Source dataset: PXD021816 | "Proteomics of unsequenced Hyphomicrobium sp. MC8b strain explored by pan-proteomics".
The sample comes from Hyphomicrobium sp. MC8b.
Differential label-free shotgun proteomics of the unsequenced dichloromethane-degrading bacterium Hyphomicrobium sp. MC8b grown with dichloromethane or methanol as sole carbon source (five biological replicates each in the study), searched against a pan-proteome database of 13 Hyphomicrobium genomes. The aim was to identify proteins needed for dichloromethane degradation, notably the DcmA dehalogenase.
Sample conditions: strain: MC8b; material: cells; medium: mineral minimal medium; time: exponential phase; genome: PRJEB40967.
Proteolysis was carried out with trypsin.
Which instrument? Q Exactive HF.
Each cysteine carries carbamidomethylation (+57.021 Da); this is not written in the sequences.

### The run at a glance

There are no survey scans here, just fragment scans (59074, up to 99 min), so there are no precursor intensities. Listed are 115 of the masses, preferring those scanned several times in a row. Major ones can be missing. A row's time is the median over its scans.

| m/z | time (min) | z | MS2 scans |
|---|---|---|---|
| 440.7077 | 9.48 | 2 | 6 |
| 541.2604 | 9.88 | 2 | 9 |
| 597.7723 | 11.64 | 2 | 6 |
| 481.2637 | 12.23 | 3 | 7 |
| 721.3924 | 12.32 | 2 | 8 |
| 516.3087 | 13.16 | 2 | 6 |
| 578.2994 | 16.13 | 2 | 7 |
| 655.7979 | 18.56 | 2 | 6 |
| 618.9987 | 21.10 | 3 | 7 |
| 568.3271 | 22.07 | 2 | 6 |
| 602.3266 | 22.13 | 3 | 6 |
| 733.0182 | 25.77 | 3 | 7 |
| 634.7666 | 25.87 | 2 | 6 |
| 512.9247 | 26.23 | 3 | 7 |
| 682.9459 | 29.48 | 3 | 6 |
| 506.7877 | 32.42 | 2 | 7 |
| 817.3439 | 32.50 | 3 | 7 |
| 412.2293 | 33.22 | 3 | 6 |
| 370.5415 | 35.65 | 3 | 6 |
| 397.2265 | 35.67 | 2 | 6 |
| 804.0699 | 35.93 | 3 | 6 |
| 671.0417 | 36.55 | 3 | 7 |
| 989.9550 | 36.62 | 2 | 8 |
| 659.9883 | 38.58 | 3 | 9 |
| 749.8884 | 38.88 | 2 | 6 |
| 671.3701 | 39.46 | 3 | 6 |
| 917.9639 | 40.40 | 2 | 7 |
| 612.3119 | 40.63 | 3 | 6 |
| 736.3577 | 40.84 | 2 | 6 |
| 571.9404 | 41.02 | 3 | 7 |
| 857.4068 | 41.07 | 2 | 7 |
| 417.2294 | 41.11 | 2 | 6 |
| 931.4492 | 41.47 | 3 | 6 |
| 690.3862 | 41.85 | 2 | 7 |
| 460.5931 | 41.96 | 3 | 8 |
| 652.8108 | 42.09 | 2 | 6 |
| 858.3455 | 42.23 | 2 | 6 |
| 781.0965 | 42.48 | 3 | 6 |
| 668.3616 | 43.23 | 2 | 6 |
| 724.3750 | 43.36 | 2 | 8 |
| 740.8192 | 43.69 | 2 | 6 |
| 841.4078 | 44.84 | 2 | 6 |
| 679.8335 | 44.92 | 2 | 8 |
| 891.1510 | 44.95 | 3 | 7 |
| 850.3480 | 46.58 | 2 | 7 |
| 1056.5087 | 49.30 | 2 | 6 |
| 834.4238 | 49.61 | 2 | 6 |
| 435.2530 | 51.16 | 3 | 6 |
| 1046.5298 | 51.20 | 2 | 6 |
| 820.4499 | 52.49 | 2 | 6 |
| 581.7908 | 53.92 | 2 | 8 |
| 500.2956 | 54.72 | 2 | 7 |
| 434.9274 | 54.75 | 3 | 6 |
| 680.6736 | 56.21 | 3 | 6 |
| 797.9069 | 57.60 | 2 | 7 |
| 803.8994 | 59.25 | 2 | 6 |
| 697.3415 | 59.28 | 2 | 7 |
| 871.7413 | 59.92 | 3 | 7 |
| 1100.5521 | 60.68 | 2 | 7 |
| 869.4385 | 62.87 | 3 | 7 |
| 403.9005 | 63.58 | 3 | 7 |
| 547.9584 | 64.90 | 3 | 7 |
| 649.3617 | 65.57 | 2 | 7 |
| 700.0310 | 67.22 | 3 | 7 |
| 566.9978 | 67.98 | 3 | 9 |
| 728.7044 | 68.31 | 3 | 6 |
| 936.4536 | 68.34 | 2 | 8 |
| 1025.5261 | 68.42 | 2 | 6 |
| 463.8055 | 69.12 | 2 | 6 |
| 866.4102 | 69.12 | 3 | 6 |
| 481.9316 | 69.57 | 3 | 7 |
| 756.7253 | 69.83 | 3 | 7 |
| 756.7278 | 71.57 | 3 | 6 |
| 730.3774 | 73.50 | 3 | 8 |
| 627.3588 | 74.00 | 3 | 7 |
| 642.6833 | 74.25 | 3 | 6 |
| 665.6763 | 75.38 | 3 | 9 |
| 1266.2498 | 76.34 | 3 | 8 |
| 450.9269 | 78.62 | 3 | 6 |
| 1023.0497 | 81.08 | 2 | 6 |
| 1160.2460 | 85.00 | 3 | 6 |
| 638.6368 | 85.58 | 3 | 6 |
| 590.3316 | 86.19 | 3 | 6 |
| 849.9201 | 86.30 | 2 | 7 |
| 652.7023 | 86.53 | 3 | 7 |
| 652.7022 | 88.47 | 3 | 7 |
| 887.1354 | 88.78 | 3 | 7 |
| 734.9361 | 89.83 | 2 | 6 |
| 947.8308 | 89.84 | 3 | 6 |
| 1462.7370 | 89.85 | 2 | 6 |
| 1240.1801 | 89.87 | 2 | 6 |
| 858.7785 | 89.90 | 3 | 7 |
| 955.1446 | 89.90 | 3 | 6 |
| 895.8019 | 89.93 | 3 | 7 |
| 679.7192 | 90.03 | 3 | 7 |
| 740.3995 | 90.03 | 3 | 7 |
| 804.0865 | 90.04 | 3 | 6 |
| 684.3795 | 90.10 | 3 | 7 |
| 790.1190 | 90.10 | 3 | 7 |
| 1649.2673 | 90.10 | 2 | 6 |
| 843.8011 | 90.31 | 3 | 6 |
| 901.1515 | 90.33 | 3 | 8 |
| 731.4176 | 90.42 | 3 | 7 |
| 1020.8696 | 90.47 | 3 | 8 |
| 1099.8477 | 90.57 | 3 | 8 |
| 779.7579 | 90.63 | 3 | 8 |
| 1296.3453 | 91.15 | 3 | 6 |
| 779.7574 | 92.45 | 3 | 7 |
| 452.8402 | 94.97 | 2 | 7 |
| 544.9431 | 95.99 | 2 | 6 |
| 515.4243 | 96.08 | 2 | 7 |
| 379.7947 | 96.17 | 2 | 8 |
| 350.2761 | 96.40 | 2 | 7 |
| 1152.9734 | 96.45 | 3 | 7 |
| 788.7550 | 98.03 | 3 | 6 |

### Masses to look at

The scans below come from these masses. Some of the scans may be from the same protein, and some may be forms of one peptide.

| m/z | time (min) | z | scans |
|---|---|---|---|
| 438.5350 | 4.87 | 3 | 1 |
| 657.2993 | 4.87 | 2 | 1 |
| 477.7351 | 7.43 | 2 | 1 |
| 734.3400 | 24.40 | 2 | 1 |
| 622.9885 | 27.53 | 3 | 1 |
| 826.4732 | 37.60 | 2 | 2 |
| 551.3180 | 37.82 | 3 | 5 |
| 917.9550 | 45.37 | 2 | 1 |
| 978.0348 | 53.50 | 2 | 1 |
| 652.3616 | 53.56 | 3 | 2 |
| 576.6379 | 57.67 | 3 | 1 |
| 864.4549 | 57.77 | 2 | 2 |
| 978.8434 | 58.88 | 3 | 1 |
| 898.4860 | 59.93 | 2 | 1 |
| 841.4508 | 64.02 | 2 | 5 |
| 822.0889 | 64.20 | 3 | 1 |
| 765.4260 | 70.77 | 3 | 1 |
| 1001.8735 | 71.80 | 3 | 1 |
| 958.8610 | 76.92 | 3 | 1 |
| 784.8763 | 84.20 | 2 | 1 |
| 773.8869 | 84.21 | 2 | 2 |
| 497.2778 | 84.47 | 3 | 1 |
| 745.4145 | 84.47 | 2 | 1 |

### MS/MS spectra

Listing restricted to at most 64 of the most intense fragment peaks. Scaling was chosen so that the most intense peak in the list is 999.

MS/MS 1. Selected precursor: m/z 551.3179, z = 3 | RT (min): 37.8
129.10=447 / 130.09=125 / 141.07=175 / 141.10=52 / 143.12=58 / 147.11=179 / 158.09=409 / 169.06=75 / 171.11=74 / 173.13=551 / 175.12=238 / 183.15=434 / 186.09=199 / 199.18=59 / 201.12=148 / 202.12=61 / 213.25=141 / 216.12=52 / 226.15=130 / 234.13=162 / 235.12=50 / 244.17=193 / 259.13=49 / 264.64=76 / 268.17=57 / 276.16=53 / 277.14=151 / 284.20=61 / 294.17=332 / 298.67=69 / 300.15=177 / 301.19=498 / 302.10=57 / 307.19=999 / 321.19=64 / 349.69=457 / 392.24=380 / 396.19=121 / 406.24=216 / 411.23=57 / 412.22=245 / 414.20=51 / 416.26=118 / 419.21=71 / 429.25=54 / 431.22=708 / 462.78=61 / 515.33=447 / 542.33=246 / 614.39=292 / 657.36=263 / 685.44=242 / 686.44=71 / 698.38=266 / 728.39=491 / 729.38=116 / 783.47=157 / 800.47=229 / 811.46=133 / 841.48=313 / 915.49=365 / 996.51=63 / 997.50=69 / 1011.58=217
Fragment matches:
mz,ion
129.10,y1-H2O
130.09,y1-NH3
143.12,int. IG-CO
147.11,y1
158.09,int. QG-CO
171.11,int. IG
186.09,int. QG
216.12,b3++
226.15,y2-H2O
235.12,int. HP
244.17,y2
264.64,b4++
268.17,int. PIG
276.16,b2-H2O
277.14,b2-NH3
284.20,int. IGI
294.17,b2
300.15,int. LAD
301.19,y3
321.19,b5++
349.69,b6++
406.24,b7++
411.23,y4-H2O
412.22,y4-NH3
414.20,b3-NH3
429.25,y4
431.22,b3
462.78,b8++
542.33,y5
657.36,y6
698.38,b6
728.39,y7
783.47,a7
811.46,b7
841.48,y8
1011.58,y10
Rank 1: HRHPIGILADLQGPK
Est. probability: 0.99
Other possibilities: none found

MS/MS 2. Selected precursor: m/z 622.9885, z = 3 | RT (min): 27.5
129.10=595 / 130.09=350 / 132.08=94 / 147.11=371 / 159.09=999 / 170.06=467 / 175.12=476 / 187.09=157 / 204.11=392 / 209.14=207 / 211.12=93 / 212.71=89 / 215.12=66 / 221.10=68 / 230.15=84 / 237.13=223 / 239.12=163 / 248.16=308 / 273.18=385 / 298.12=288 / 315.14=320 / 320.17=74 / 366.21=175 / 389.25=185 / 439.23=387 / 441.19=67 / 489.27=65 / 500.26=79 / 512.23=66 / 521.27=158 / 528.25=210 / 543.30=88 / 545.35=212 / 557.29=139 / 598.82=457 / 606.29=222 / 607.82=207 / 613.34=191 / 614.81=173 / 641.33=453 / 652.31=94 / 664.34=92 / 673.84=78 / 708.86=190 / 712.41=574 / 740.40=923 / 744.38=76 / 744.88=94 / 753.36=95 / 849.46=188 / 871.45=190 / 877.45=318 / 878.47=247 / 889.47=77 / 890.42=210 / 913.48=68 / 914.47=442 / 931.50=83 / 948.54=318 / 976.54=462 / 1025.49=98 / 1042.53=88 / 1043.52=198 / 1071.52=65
Fragment matches:
mz,ion
129.10,y1-H2O
130.09,y1-NH3
147.11,y1
211.12,b2-NH3
230.15,y2-H2O
248.16,y2
439.23,b8++
441.19,int. HTMA
500.26,a5
521.27,y5
528.25,b5
557.29,b10++
598.82,b11-H2O++
607.82,b11++
613.34,a6
641.33,b6
652.31,y6
664.34,b12-H2O++
708.86,b13++
712.41,a7
740.40,b7
744.38,b14++
744.88,b14++ 13C
753.36,y7
849.46,a8
877.45,b8
890.42,y8
948.54,a9
976.54,b9
Rank 1: ARDNALVHVHTMAAMTK via the M+1 peak
Est. probability: 0.99
Other possibilities: none found

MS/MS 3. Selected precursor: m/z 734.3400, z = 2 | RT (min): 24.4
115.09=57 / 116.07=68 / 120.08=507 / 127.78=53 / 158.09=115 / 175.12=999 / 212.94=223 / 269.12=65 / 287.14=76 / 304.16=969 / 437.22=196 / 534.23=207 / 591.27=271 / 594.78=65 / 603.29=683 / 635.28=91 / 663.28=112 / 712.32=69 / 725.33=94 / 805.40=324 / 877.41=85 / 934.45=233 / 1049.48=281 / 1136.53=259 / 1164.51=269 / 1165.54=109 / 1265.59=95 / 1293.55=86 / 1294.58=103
Fragment matches:
mz,ion
120.08,imm. F
158.09,y1-NH3
175.12,y1
287.14,y2-NH3
304.16,y2
534.23,b4
591.27,y5
594.78,y10-NH3++
603.29,y10++
635.28,a5
663.28,b5
725.33,precursor-H2O++
805.40,y7
877.41,b7
934.45,y8
1049.48,y9
1136.53,a10
1164.51,b10
1293.55,b11
Rank 1: FDRDETLGTEER
Est. probability: 0.99
Other possibilities: none found

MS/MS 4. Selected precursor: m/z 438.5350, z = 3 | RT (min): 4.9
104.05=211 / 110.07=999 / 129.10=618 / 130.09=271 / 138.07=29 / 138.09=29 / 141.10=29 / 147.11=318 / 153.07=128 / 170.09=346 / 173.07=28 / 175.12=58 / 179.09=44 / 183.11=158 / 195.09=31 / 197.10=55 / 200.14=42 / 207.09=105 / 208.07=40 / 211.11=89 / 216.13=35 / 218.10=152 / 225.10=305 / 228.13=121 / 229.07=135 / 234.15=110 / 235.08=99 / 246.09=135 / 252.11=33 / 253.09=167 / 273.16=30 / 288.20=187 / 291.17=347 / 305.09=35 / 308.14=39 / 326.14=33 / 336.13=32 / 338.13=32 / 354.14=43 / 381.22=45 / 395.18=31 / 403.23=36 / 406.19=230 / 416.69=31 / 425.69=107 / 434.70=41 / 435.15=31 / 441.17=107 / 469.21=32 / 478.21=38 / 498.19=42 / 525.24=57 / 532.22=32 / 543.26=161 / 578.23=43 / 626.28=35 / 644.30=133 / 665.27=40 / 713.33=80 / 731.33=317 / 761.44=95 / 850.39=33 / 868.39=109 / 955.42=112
Fragment matches:
mz,ion
104.05,imm. M
110.07,imm. H
129.10,y1-H2O
130.09,y1-NH3
147.11,y1
195.09,y4-NH3++
197.10,int. SH-CO
200.14,a2
207.09,int. SH-H2O
211.11,b2-NH3
216.13,y2-H2O
218.10,int. NM-CO
225.10,int. SH
228.13,b2
234.15,y2
246.09,int. NM
253.09,int. HD
273.16,y3-H2O
291.17,y3
308.14,int. HST-H2O
326.14,int. HST
336.13,int. THD-H2O
354.14,int. THD
406.19,y4
425.69,y8-H2O++
434.70,y8++
441.17,int. STHD
469.21,y9-H2O++
478.21,y9++
525.24,y5-H2O
543.26,y5
626.28,y6-H2O
644.30,y6
713.33,y7-H2O
731.33,y7
850.39,y8-H2O
868.39,y8
955.42,y9
Rank 1: INMSHSTHDGSK
Est. probability: 0.99
Other possibilities: none found

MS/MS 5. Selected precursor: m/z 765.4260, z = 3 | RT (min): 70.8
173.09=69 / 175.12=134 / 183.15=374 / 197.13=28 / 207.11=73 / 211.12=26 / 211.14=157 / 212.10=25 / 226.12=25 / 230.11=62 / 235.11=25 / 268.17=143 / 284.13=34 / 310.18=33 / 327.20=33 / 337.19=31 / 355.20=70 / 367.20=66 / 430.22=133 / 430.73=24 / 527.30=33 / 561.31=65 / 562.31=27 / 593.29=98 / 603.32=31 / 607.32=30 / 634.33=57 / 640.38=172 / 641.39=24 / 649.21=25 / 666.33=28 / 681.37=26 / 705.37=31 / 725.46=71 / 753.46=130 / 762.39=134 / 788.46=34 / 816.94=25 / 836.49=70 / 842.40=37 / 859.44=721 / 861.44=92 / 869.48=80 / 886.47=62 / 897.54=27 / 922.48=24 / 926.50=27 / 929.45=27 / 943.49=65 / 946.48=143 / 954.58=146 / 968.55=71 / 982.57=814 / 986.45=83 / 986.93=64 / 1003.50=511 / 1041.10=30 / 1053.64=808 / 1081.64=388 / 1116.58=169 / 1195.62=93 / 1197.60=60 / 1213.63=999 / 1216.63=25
Fragment matches:
mz,ion
173.09,int. TA
175.12,y1
183.15,int. IP-CO
211.12,b2-NH3
211.14,int. IP
212.10,int. TAG-H2O
226.12,int. PGA
230.11,int. TAG
268.17,int. GIP
355.20,int. PLGS
430.22,y8++
607.32,y12++
634.33,y5
705.37,y6
762.39,y7
859.44,y8
929.45,y9-NH3
946.48,y9
968.55,b10
1003.50,y10
1053.64,a11
1081.64,b11
1116.58,y11
1195.62,y12-H2O
1213.63,y12
Rank 1: AREGVLITAGIPLGSPGATNMIR
Est. probability: 0.90
Other possibilities: none found

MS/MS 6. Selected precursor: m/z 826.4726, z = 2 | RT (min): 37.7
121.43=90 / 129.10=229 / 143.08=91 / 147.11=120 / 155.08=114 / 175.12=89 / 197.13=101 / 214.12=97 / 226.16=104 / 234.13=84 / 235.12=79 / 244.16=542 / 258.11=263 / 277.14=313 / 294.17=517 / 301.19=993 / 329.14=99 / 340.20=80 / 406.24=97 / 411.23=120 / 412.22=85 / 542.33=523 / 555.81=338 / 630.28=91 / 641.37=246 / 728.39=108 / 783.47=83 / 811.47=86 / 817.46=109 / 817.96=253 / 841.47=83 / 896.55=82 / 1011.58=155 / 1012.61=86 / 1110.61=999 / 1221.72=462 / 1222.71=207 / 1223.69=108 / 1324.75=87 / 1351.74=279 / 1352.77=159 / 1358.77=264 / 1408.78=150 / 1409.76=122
The same neutral mass as scan 1, in a different charge state and at about the same time. Shared peaks include that scan's b7++, y1, y2, y3, y5, y7, y8 and y10.
Fragment matches:
mz,ion
129.10,y1-H2O
147.11,y1
155.08,int. GP
226.16,y2-H2O
235.12,int. HP
244.16,y2
277.14,b2-NH3
294.17,b2
301.19,y3
406.24,b7++
411.23,y4-H2O
412.22,y4-NH3
542.33,y5
555.81,b10++
641.37,b5
728.39,y7
783.47,a7
811.47,b7
817.46,precursor-H2O++
817.96,precursor-NH3++
841.47,y8
1011.58,y10
1110.61,b10
1221.72,y12
1223.69,b11
1351.74,b12
1358.77,y13
1408.78,b13
Rank 1: HRHPIGILADLQGPK
Est. probability: 0.99
Other possibilities: none found

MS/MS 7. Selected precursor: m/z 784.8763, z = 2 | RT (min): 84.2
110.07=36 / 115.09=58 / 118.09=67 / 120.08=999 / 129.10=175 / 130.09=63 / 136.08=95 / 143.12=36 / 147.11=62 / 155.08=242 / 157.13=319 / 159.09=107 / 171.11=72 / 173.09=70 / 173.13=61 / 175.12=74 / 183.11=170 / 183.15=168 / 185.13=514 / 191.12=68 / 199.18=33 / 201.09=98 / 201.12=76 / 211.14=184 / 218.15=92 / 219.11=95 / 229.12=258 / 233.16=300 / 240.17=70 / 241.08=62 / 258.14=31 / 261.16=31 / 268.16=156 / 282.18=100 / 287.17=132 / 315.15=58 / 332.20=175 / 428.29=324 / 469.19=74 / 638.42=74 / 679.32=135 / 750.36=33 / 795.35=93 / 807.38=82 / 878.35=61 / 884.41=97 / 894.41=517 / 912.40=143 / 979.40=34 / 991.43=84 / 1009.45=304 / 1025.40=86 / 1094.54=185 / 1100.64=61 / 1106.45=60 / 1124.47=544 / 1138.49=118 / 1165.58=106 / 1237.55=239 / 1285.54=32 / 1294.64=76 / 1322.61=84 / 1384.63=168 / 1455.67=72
Fragment matches:
mz,ion
118.09,y1
120.08,imm. F
157.13,a2
183.15,int. PI-CO
185.13,b2
191.12,int. AF-CO
211.14,int. PI
219.11,int. AF
229.12,y2-H2O
282.18,int. API
332.20,b3
469.19,y4
679.32,y6
750.36,y7
807.38,y8
894.41,y9
1138.49,y11
1237.55,y12
1322.61,b13
1384.63,y13
1455.67,y14
Rank 1: IAFVDESGAPIAEEV plus a sodium ion in place of a proton (+21.982 Da), site not determined
Est. probability: 0.90
Other possibilities: none found

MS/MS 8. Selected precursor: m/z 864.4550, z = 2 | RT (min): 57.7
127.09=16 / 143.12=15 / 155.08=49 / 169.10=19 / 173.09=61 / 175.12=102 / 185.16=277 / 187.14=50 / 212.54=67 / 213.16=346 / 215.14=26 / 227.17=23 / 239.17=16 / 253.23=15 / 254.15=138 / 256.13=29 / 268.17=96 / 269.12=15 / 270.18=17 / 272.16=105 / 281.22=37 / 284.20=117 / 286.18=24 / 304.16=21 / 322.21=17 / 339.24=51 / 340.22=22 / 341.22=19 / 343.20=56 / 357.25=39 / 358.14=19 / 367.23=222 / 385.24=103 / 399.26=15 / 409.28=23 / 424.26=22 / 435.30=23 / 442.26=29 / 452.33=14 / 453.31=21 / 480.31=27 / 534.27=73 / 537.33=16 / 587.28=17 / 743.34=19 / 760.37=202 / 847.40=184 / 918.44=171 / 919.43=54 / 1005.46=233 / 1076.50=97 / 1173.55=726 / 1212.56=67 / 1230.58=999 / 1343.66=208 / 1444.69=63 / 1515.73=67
Fragment matches:
mz,ion
127.09,int. GP-CO
155.08,int. GP
169.10,int. PA
173.09,int. AT
175.12,y1
185.16,a2
187.14,int. TL-CO
213.16,b2
215.14,int. TL
254.15,int. VAT-H2O
256.13,int. PAS
268.17,int. LGP
272.16,int. VAT
284.20,b3
286.18,int. ATL
304.16,y2
343.20,int. ATLG
367.23,b4-H2O
385.24,b4
480.31,b5-H2O
537.33,b6-H2O
587.28,y11++
847.40,y7
918.44,y8
1005.46,y9
1076.50,y10
1173.55,y11
1212.56,y12-H2O
1230.58,y12
1343.66,y13
1444.69,y14
1515.73,y15
Rank 1: IVATLGPASAAPEM(+15.99)VER
Est. probability: 0.98
Other possibilities: none found

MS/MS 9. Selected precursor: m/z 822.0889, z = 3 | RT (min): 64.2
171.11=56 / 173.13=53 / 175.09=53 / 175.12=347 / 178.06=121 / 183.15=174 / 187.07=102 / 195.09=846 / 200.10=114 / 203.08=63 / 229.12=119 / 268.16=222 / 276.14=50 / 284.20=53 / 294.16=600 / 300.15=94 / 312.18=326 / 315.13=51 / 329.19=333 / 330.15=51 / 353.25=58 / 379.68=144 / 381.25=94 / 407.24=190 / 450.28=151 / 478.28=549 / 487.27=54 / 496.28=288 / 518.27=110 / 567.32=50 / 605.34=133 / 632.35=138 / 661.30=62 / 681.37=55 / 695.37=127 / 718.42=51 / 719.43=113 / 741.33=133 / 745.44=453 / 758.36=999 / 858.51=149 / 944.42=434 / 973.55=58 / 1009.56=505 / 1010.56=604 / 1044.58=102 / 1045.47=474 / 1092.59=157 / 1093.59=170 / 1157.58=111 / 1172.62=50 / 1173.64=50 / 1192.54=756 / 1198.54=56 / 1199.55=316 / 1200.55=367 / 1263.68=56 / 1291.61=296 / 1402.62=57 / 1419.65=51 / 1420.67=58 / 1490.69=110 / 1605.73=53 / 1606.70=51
Fragment matches:
mz,ion
171.11,int. GL
175.12,y1
187.07,int. DA
195.09,b2
200.10,int. AQ
229.12,int. ID
268.16,int. PGL
276.14,b3-H2O
284.20,int. VLA
294.16,b3
300.15,int. IDA
312.18,y2
315.13,int. DAQ
379.68,y6++
381.25,int. VLAP
407.24,b4
450.28,a5
478.28,b5
487.27,b10++
496.28,int. PGLID
632.35,b7
661.30,y5
741.33,y6-NH3
745.44,b8
758.36,y6
858.51,b9
944.42,y8
973.55,b10
1044.58,b11
1045.47,y9
1172.62,b12
1173.64,b12 13C
1192.54,y10
1291.61,y11
1402.62,y12-NH3
1419.65,y12
1490.69,y13
1605.73,y14
Rank 1: GHVLAPGLIDAQVFTGEPGYEHR via the M+1 peak
Est. probability: 0.99
Other possibilities: none found

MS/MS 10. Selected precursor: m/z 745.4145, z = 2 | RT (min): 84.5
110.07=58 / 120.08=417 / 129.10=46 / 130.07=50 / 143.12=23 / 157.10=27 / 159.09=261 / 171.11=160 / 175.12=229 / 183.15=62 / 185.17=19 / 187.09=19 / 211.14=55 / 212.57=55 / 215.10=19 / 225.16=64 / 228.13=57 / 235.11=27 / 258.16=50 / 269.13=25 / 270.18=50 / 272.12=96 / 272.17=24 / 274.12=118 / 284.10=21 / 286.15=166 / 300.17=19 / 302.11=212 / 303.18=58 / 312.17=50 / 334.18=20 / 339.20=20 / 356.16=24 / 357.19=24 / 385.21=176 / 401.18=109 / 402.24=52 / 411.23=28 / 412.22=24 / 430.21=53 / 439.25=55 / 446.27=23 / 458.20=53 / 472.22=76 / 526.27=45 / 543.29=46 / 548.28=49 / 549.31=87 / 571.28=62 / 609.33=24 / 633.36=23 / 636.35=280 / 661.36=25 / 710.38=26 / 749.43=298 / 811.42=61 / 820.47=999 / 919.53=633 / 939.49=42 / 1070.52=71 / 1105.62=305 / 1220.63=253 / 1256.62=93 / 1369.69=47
Fragment matches:
mz,ion
120.08,imm. F
129.10,int. GV-CO
143.12,a2
157.10,int. GV
159.09,imm. W
171.11,b2
175.12,y1
215.10,int. VD
228.13,int. VQ
235.11,int. SF
270.18,b3
272.12,int. GVD
274.12,int. DW-CO
286.15,y2-NH3
302.11,int. DW
303.18,y2
334.18,int. SFV
357.19,int. WVA
385.21,b4
402.24,y3
458.20,int. GVDW
472.22,int. DWVA
543.29,a5
549.31,y4
571.28,b5
636.35,y5
749.43,y6
820.47,y7
919.53,y8
1105.62,y9
1220.63,y10
Rank 1: LGVDWVALSFVQR
Est. probability: 0.99
Other possibilities: none found

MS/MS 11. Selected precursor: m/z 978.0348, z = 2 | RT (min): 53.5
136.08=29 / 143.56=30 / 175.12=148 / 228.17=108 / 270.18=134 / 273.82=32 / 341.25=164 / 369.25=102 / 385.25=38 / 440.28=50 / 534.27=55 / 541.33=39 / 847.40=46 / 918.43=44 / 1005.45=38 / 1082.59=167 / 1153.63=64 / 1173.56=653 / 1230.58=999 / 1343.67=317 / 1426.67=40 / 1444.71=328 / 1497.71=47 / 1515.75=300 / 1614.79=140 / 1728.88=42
Compared with scan 8, this peptide measures about 227.16 Da heavier. Shared peaks include that scan's y1, y7, y8, y11, y12, y13, y14 and y15.
Fragment matches:
mz,ion
175.12,y1
228.17,b2
341.25,b3
385.25,int. IVAT
440.28,b9++
847.40,y7
918.43,y8
1173.56,y11
1230.58,y12
1343.67,y13
1444.71,y14
1497.71,y15-H2O
1515.75,y15
1614.79,y16
Rank 1: VKIVATLGPASAAPEM(+15.99)VER
Est. probability: 0.98
Other possibilities: none found

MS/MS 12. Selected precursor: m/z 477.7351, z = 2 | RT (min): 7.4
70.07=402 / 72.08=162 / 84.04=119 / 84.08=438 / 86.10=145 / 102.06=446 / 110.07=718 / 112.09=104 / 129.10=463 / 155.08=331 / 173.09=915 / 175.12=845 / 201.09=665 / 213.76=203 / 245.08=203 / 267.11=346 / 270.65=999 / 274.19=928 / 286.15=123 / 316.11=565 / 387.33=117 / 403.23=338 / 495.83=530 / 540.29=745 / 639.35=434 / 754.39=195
Fragment matches: -
Rank 1: unassigned

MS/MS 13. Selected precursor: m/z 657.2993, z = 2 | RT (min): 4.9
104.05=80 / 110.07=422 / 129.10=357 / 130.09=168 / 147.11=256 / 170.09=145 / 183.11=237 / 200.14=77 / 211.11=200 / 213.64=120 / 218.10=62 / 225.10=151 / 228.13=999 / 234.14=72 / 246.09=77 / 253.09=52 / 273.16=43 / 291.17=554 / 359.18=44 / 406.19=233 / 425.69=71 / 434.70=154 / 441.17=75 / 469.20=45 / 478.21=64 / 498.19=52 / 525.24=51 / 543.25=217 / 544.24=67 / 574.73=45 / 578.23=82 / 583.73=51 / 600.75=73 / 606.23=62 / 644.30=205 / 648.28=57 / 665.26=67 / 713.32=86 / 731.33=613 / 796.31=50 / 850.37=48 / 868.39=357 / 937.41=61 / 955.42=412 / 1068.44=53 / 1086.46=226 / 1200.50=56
The same neutral mass as scan 4, at another charge and at about the same time. The peaks in common include scan 4's y4, y5, y6, y7, y8, y8++, y9 and y9++.
Fragment matches:
mz,ion
104.05,imm. M
110.07,imm. H
129.10,y1-H2O
130.09,y1-NH3
147.11,y1
200.14,a2
211.11,b2-NH3
218.10,int. NM-CO
225.10,int. SH
228.13,b2
234.14,y2
246.09,int. NM
253.09,int. HD
273.16,y3-H2O
291.17,y3
359.18,b3
406.19,y4
425.69,y8-H2O++
434.70,y8++
441.17,int. STHD
469.20,y9-H2O++
478.21,y9++
525.24,y5-H2O
543.25,y5
600.75,y11++
644.30,y6
648.28,precursor-H2O++
713.32,y7-H2O
731.33,y7
850.37,y8-H2O
868.39,y8
937.41,y9-H2O
955.42,y9
1068.44,y10-H2O
1086.46,y10
1200.50,y11
Rank 1: INMSHSTHDGSK
Est. probability: 0.99
Other possibilities: none found

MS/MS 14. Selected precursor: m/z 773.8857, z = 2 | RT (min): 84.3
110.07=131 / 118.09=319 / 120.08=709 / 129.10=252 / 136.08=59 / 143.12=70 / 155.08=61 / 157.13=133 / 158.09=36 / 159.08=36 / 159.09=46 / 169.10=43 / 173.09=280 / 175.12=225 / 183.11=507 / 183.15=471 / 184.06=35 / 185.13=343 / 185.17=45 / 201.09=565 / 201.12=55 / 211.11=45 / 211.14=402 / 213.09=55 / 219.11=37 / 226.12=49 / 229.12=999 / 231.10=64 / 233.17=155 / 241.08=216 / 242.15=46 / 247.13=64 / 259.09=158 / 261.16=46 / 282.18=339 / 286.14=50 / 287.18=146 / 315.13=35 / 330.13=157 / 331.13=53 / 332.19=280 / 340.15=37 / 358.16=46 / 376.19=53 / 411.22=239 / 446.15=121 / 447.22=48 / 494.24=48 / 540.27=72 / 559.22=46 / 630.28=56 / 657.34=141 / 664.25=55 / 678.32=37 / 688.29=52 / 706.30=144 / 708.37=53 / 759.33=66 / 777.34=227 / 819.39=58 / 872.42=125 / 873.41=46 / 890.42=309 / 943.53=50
Compared with scan 7, the neutral mass is about 21.98 Da lighter. Shared peaks include that scan's b2, b3 and y1. Shifted by that mass: that scan's y6 to 657.34, y9 to 872.42.
Fragment matches:
mz,ion
118.09,y1
120.08,imm. F
157.13,a2
185.13,b2
226.12,int. GAP
229.12,y2-H2O
247.13,y2
282.18,int. API
330.13,int. AEE
332.19,b3
358.16,y3-H2O
411.22,int. PIAE
540.27,int. PIAEE
657.34,y6
819.39,b8
872.42,y9
890.42,b9
Rank 1: IAFVDESGAPIAEEV
Est. probability: 0.90
Other possibilities: none found

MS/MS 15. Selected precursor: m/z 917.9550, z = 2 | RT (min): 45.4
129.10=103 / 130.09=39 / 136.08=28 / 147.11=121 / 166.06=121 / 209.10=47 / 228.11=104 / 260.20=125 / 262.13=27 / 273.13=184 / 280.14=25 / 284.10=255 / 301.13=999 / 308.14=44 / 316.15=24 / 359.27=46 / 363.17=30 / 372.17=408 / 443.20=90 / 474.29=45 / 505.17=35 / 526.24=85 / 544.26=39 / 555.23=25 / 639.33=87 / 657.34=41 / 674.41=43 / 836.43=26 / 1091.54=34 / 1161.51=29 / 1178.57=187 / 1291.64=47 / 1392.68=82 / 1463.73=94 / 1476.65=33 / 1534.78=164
Fragment matches: -
Rank 1: unknown

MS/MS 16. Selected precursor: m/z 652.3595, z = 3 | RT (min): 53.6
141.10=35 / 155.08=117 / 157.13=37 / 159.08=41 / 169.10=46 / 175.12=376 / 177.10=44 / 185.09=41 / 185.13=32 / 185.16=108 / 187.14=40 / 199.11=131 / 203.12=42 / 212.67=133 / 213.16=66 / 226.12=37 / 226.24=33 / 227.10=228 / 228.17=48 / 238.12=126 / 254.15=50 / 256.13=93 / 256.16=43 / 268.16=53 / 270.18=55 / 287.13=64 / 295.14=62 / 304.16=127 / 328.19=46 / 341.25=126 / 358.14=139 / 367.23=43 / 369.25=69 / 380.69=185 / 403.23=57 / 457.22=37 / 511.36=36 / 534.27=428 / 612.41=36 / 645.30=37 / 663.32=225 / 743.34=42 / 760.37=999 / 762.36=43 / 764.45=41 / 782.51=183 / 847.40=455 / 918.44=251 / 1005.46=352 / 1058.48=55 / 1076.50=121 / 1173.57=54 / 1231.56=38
Same neutral mass as scan 11, in a different charge state and at about the same time. Recurring here: that scan's b2, b3, y1, y7, y8 and y11.
Fragment matches:
mz,ion
175.12,y1
226.12,int. GPA
228.17,b2
238.12,int. PAS-H2O
256.13,int. PAS
268.16,int. LGP
287.13,y2-NH3
304.16,y2
341.25,b3
403.23,y3
511.36,b5
612.41,b6
782.51,b8
847.40,y7
918.44,y8
1005.46,y9
1076.50,y10
1173.57,y11
Rank 1: VKIVATLGPASAAPEM(+15.99)VER
Est. probability: 0.55
Other possibilities: VKIVATLGPASAAP(+15.99)EMVER, 0.40
The fragments leave the site open.

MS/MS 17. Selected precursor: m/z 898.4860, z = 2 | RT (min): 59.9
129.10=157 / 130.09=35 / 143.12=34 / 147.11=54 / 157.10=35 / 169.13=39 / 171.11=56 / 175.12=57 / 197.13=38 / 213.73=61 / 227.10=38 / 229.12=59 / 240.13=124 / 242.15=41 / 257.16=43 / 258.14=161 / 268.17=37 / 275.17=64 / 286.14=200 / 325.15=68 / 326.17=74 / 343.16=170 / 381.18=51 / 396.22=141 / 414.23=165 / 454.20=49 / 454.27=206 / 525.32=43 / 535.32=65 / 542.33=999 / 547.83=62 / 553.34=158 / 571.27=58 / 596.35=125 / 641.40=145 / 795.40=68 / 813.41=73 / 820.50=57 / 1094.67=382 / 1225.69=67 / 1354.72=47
Fragment matches:
mz,ion
129.10,y1-H2O
130.09,y1-NH3
143.12,int. LG-CO
147.11,y1
157.10,int. GV
169.13,int. PV-CO
171.11,int. LG
197.13,int. PV
229.12,int. DL
242.15,int. IQ
257.16,y2-H2O
258.14,a3
268.17,int. PGI
275.17,y2
286.14,b3
325.15,b4-H2O
326.17,int. PVE
343.16,b4
396.22,int. PGIQ
454.27,int. PVEK
542.33,y5
547.83,y10++
553.34,int. PVEKV
571.27,b6
641.40,y6
1094.67,y10
1225.69,y11
Rank 1: GDLGVEMPVEKVPGIQK
Est. probability: 0.98
Other possibilities: none found

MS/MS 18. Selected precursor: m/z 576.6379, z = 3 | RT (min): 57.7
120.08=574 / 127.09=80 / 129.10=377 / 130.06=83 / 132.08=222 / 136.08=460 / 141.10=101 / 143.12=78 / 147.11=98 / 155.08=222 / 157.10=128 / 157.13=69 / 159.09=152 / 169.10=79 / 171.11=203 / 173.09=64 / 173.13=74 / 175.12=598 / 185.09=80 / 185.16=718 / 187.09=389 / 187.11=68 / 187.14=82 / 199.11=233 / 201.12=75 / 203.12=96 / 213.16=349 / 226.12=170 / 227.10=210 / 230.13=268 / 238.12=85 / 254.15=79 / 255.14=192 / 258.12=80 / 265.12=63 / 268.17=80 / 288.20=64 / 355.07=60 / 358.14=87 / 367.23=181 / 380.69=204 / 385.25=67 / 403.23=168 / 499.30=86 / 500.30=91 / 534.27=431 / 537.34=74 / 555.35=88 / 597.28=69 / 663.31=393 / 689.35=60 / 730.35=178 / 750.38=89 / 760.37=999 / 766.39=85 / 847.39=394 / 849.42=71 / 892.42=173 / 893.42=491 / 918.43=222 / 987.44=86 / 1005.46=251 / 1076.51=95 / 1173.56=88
The same neutral mass as scan 8, at another charge and at about the same time. Shared peaks include scan 8's b2, b4, y1, y7, y8, y9, y10 and y11.
Fragment matches:
mz,ion
175.12,y1
185.16,a2
213.16,b2
226.12,int. GPA
268.17,int. LGP
367.23,b4-H2O
385.25,b4
403.23,y3
537.34,b6-H2O
555.35,b6
847.39,y7
918.43,y8
987.44,y9-H2O
1005.46,y9
1076.51,y10
1173.56,y11
Rank 1: IVATLGPASAAPEM(+15.99)VER
Est. probability: 0.85
Other possibilities: IVATLGPASAAP(+15.99)EMVER, 0.15
The fragments leave the site open.

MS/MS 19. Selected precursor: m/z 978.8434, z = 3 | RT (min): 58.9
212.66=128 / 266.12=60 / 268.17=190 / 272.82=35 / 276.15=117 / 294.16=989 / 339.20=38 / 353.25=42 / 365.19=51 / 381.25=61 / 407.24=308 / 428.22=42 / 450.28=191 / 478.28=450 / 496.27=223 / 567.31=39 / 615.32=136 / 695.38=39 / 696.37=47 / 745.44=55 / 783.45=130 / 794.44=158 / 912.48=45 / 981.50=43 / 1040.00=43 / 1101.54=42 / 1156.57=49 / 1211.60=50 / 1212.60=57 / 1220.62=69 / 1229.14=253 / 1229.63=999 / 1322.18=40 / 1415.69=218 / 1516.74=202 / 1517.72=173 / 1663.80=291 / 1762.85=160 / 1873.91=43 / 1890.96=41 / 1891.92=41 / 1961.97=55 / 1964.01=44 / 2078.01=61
Fragment matches:
mz,ion
268.17,int. PGL
276.15,b3-H2O
294.16,b3
339.20,int. LAPG
381.25,int. VLAP
407.24,b4
450.28,a5
478.28,b5
496.27,int. PGLID
567.31,int. PGLIDA
615.32,y10++
745.44,b8
783.45,y6
912.48,y7
981.50,y17++
1211.60,y10-H2O
1212.60,y10-NH3
1220.62,y22-NH3++
1229.14,y22++
1229.63,y10
1415.69,y12
1516.74,y13
1663.80,y14
1762.85,y15
1873.91,y16-NH3
1890.96,y16
1961.97,y17
Rank 1: GHVLAPGLIDAQVFTGEPGYEHRETLK
Est. probability: 0.99
Other possibilities: none found

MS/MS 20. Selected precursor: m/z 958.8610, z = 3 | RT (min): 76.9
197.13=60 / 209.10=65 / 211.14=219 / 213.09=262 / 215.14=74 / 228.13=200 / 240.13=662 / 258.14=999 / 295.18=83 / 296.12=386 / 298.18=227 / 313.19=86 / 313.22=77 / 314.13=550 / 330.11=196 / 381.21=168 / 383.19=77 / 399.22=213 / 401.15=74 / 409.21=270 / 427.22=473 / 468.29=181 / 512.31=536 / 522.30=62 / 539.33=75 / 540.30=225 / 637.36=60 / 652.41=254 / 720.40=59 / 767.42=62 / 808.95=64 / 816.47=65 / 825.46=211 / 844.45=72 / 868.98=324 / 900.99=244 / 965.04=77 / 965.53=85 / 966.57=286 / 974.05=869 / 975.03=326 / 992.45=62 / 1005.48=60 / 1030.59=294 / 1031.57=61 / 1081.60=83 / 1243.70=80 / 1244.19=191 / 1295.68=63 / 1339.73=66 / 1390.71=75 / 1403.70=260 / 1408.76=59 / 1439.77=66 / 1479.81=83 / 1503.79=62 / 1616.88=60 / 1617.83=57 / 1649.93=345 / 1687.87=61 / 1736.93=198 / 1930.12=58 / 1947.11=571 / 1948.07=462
Fragment matches:
mz,ion
197.13,int. TL-H2O
209.10,int. AH
211.14,int. LP
213.09,int. PD
215.14,int. TL
240.13,b3-H2O
258.14,b3
296.12,int. PDT-H2O
298.18,int. PIS
313.22,y3-H2O
314.13,int. PDT
399.22,int. SPLT
427.22,int. PDTL
468.29,y4
522.30,y5-NH3
539.33,y5
540.30,int. PDTLL
652.41,y6
720.40,y13++
816.47,y15-H2O++
825.46,y15++
868.98,y16++
965.04,y18-H2O++
965.53,y18-NH3++
966.57,y9
974.05,y18++
1030.59,y19++
1081.60,y10
1243.70,y23++
1244.19,y23++ 13C
1439.77,y13
1649.93,y15
1736.93,y16
1947.11,y18
Rank 1: GISMPDTLLPISPLTEKDKADLAHALK
Est. probability: 0.90
Other possibilities: none found

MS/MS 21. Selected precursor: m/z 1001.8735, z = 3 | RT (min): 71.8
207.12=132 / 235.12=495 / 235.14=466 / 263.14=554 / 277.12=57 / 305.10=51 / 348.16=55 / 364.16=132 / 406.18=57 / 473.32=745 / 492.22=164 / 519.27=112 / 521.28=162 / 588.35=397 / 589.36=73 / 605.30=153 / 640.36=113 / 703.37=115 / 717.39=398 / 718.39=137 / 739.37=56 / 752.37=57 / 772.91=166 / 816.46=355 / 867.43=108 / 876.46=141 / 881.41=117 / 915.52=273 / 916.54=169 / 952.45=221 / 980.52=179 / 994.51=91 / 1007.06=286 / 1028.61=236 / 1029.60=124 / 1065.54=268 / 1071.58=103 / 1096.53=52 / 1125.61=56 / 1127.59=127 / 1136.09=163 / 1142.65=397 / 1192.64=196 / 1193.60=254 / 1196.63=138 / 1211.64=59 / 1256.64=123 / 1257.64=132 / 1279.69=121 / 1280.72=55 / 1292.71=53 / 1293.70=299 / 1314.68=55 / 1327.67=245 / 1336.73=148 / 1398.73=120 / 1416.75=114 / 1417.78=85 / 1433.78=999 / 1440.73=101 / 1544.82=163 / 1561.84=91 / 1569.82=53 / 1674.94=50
Fragment matches:
mz,ion
235.14,a2
263.14,b2
348.16,int. FEA
473.32,y4
588.35,y5
703.37,y6
816.46,y7
876.46,y23+++
915.52,y8
1028.61,y9
1256.64,b22-H2O++
Rank 1: VYLPHPQIFEAM(+15.99)QPGHLLVLDDGKLR via the M+1 peak
Est. probability: 0.45
Other possibilities: VYLPHPQIFEAMQP(+15.99)GHLLVLDDGKLR via the M+1 peak, 0.30; other, 0.25
The fragments leave the site open.

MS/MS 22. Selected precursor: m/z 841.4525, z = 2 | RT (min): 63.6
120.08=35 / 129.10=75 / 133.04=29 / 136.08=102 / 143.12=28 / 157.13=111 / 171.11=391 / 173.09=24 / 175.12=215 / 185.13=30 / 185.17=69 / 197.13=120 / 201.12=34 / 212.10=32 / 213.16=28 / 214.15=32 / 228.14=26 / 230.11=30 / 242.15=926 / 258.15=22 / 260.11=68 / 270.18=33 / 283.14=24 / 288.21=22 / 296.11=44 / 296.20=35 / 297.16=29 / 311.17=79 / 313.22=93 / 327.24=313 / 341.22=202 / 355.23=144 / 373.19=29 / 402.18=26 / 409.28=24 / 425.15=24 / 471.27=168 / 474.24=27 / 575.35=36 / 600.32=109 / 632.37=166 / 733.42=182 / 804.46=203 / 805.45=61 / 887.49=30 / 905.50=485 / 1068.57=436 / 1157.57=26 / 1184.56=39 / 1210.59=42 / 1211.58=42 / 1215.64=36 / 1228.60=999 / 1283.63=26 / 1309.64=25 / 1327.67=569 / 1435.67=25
Fragment matches:
mz,ion
133.04,imm. C(cam)
136.08,imm. Y
143.12,a2
157.13,int. AI-CO
171.11,b2
173.09,int. TA
175.12,y1
185.13,int. AI
185.17,int. IV-CO
201.12,int. TV
212.10,int. ATG-H2O
213.16,int. IV
214.15,a3
230.11,int. ATG
242.15,b3
260.11,int. VC
288.21,y2
327.24,a4
341.22,int. GAIV
355.23,b4
425.15,int. CYT
575.35,y5
632.37,y6
733.42,y7
804.46,y8
887.49,y9-H2O
905.50,y9
1068.57,y10
1210.59,y11-H2O
1211.58,y11-NH3
1228.60,y11
1327.67,y12
Rank 1: LGAIVCYTATGSTVLR
Est. probability: 0.99
Other possibilities: none found

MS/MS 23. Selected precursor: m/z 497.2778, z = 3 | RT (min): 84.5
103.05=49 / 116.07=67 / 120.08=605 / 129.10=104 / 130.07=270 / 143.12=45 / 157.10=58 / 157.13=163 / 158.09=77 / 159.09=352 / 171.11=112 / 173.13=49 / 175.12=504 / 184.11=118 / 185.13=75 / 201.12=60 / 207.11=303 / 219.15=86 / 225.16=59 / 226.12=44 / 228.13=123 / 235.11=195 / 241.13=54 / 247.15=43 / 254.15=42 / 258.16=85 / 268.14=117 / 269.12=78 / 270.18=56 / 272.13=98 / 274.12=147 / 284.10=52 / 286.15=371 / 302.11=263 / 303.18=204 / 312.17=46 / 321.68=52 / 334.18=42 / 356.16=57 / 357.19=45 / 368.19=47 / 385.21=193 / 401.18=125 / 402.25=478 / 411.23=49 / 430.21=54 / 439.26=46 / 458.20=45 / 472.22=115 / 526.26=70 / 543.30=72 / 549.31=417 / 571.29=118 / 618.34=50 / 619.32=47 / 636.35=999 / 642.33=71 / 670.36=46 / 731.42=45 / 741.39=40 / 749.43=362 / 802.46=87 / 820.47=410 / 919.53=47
The same neutral mass as scan 10, at another charge and at about the same time. Shared peaks include that scan's y1, y2, y3, y4, y5, y6, y7 and y8.
Fragment matches:
mz,ion
120.08,imm. F
129.10,int. GV-CO
143.12,a2
157.10,int. GV
157.13,int. AL-CO
158.09,y1-NH3
159.09,imm. W
171.11,b2
173.13,int. LS-CO
175.12,y1
185.13,int. AL
201.12,int. LS
207.11,int. SF-CO
219.15,int. FV-CO
228.13,int. VQ
235.11,int. SF
247.15,int. FV
270.18,b3
272.13,int. GVD
274.12,int. DW-CO
286.15,y2-NH3
302.11,int. DW
303.18,y2
334.18,int. SFV
357.19,int. WVA
401.18,int. VDW
402.25,y3
458.20,int. GVDW
472.22,int. DWVA
549.31,y4
571.29,b5
618.34,y5-H2O
619.32,y5-NH3
636.35,y5
670.36,b6
731.42,y6-H2O
741.39,b7
749.43,y6
802.46,y7-H2O
820.47,y7
919.53,y8
Rank 1: LGVDWVALSFVQR
Est. probability: 0.99
Other possibilities: none found

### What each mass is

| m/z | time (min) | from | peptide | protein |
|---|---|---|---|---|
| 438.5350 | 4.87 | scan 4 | INMSHSTHDGSK | a variant or close relative of Pyruvate kinase (N0BF41) |
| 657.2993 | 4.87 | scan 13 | INMSHSTHDGSK | a variant or close relative of Pyruvate kinase (N0BF41) |
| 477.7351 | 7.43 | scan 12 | not assigned | - |
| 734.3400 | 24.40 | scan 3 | FDRDETLGTEER | a variant or close relative of Pyruvate kinase (N0BF41) |
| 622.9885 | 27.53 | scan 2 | ARDNALVHVHTMAAMTK via the M+1 peak | Dihydroorotase (N0B8U2) |
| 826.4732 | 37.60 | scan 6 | HRHPIGILADLQGPK | Pyruvate kinase (N0BF41) |
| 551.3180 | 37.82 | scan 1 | HRHPIGILADLQGPK | Pyruvate kinase (N0BF41) |
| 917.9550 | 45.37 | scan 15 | not assigned | - |
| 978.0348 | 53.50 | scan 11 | VKIVATLGPASAAPEM(+15.99)VER | Pyruvate kinase (N0BF41) |
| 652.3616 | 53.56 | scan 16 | VKIVATLGPASAAPEM(+15.99)VER (site uncertain) | Pyruvate kinase (N0BF41) |
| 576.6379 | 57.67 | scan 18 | IVATLGPASAAPEM(+15.99)VER (site uncertain) | Pyruvate kinase (N0BF41) |
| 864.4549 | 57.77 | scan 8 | IVATLGPASAAPEM(+15.99)VER | Pyruvate kinase (N0BF41) |
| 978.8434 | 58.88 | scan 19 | GHVLAPGLIDAQVFTGEPGYEHRETLK | Dihydroorotase (N0B8U2) |
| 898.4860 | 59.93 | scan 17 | GDLGVEMPVEKVPGIQK | a variant or close relative of Pyruvate kinase (N0BF41) |
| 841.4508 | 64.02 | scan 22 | LGAIVCYTATGSTVLR | Pyruvate kinase (N0BF41) |
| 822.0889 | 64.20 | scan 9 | GHVLAPGLIDAQVFTGEPGYEHR via the M+1 peak | Dihydroorotase (N0B8U2) |
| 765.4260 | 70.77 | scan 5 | AREGVLITAGIPLGSPGATNMIR | Pyruvate kinase (N0BF41) |
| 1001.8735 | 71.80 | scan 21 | VYLPHPQIFEAM(+15.99)QPGHLLVLDDGKLR via the M+1 peak (only a guess) | Pyruvate kinase (N0BF41), if the peptide is right |
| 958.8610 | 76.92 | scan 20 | GISMPDTLLPISPLTEKDKADLAHALK | Pyruvate kinase (N0BF41) |
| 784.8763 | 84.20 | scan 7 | IAFVDESGAPIAEEV and a sodium ion in place of a proton (+21.982 Da), position not fixed by the fragments | Pyruvate kinase (N0BF41) |
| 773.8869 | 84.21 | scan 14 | IAFVDESGAPIAEEV | Pyruvate kinase (N0BF41) |
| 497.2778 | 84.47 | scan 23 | LGVDWVALSFVQR | Pyruvate kinase (N0BF41) |
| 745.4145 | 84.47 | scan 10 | LGVDWVALSFVQR | Pyruvate kinase (N0BF41) |

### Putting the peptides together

- Scans 1, 3, 4, 5, 6, 7, 8, 10, 11, 13, 14, 16, 17, 18, 20, 22 and 23: 11 peptides of Pyruvate kinase (HYPDE_36823, N0BF41, Hyphomicrobium denitrificans) or of its close relatives. Scan 21 may belong here too.
- Scans 2, 9 and 19: 3 peptides of Dihydroorotase (HYPDE_35178, N0B8U2, Hyphomicrobium denitrificans). These scans cover residues 64-90 and 127-143 of its 444 residues.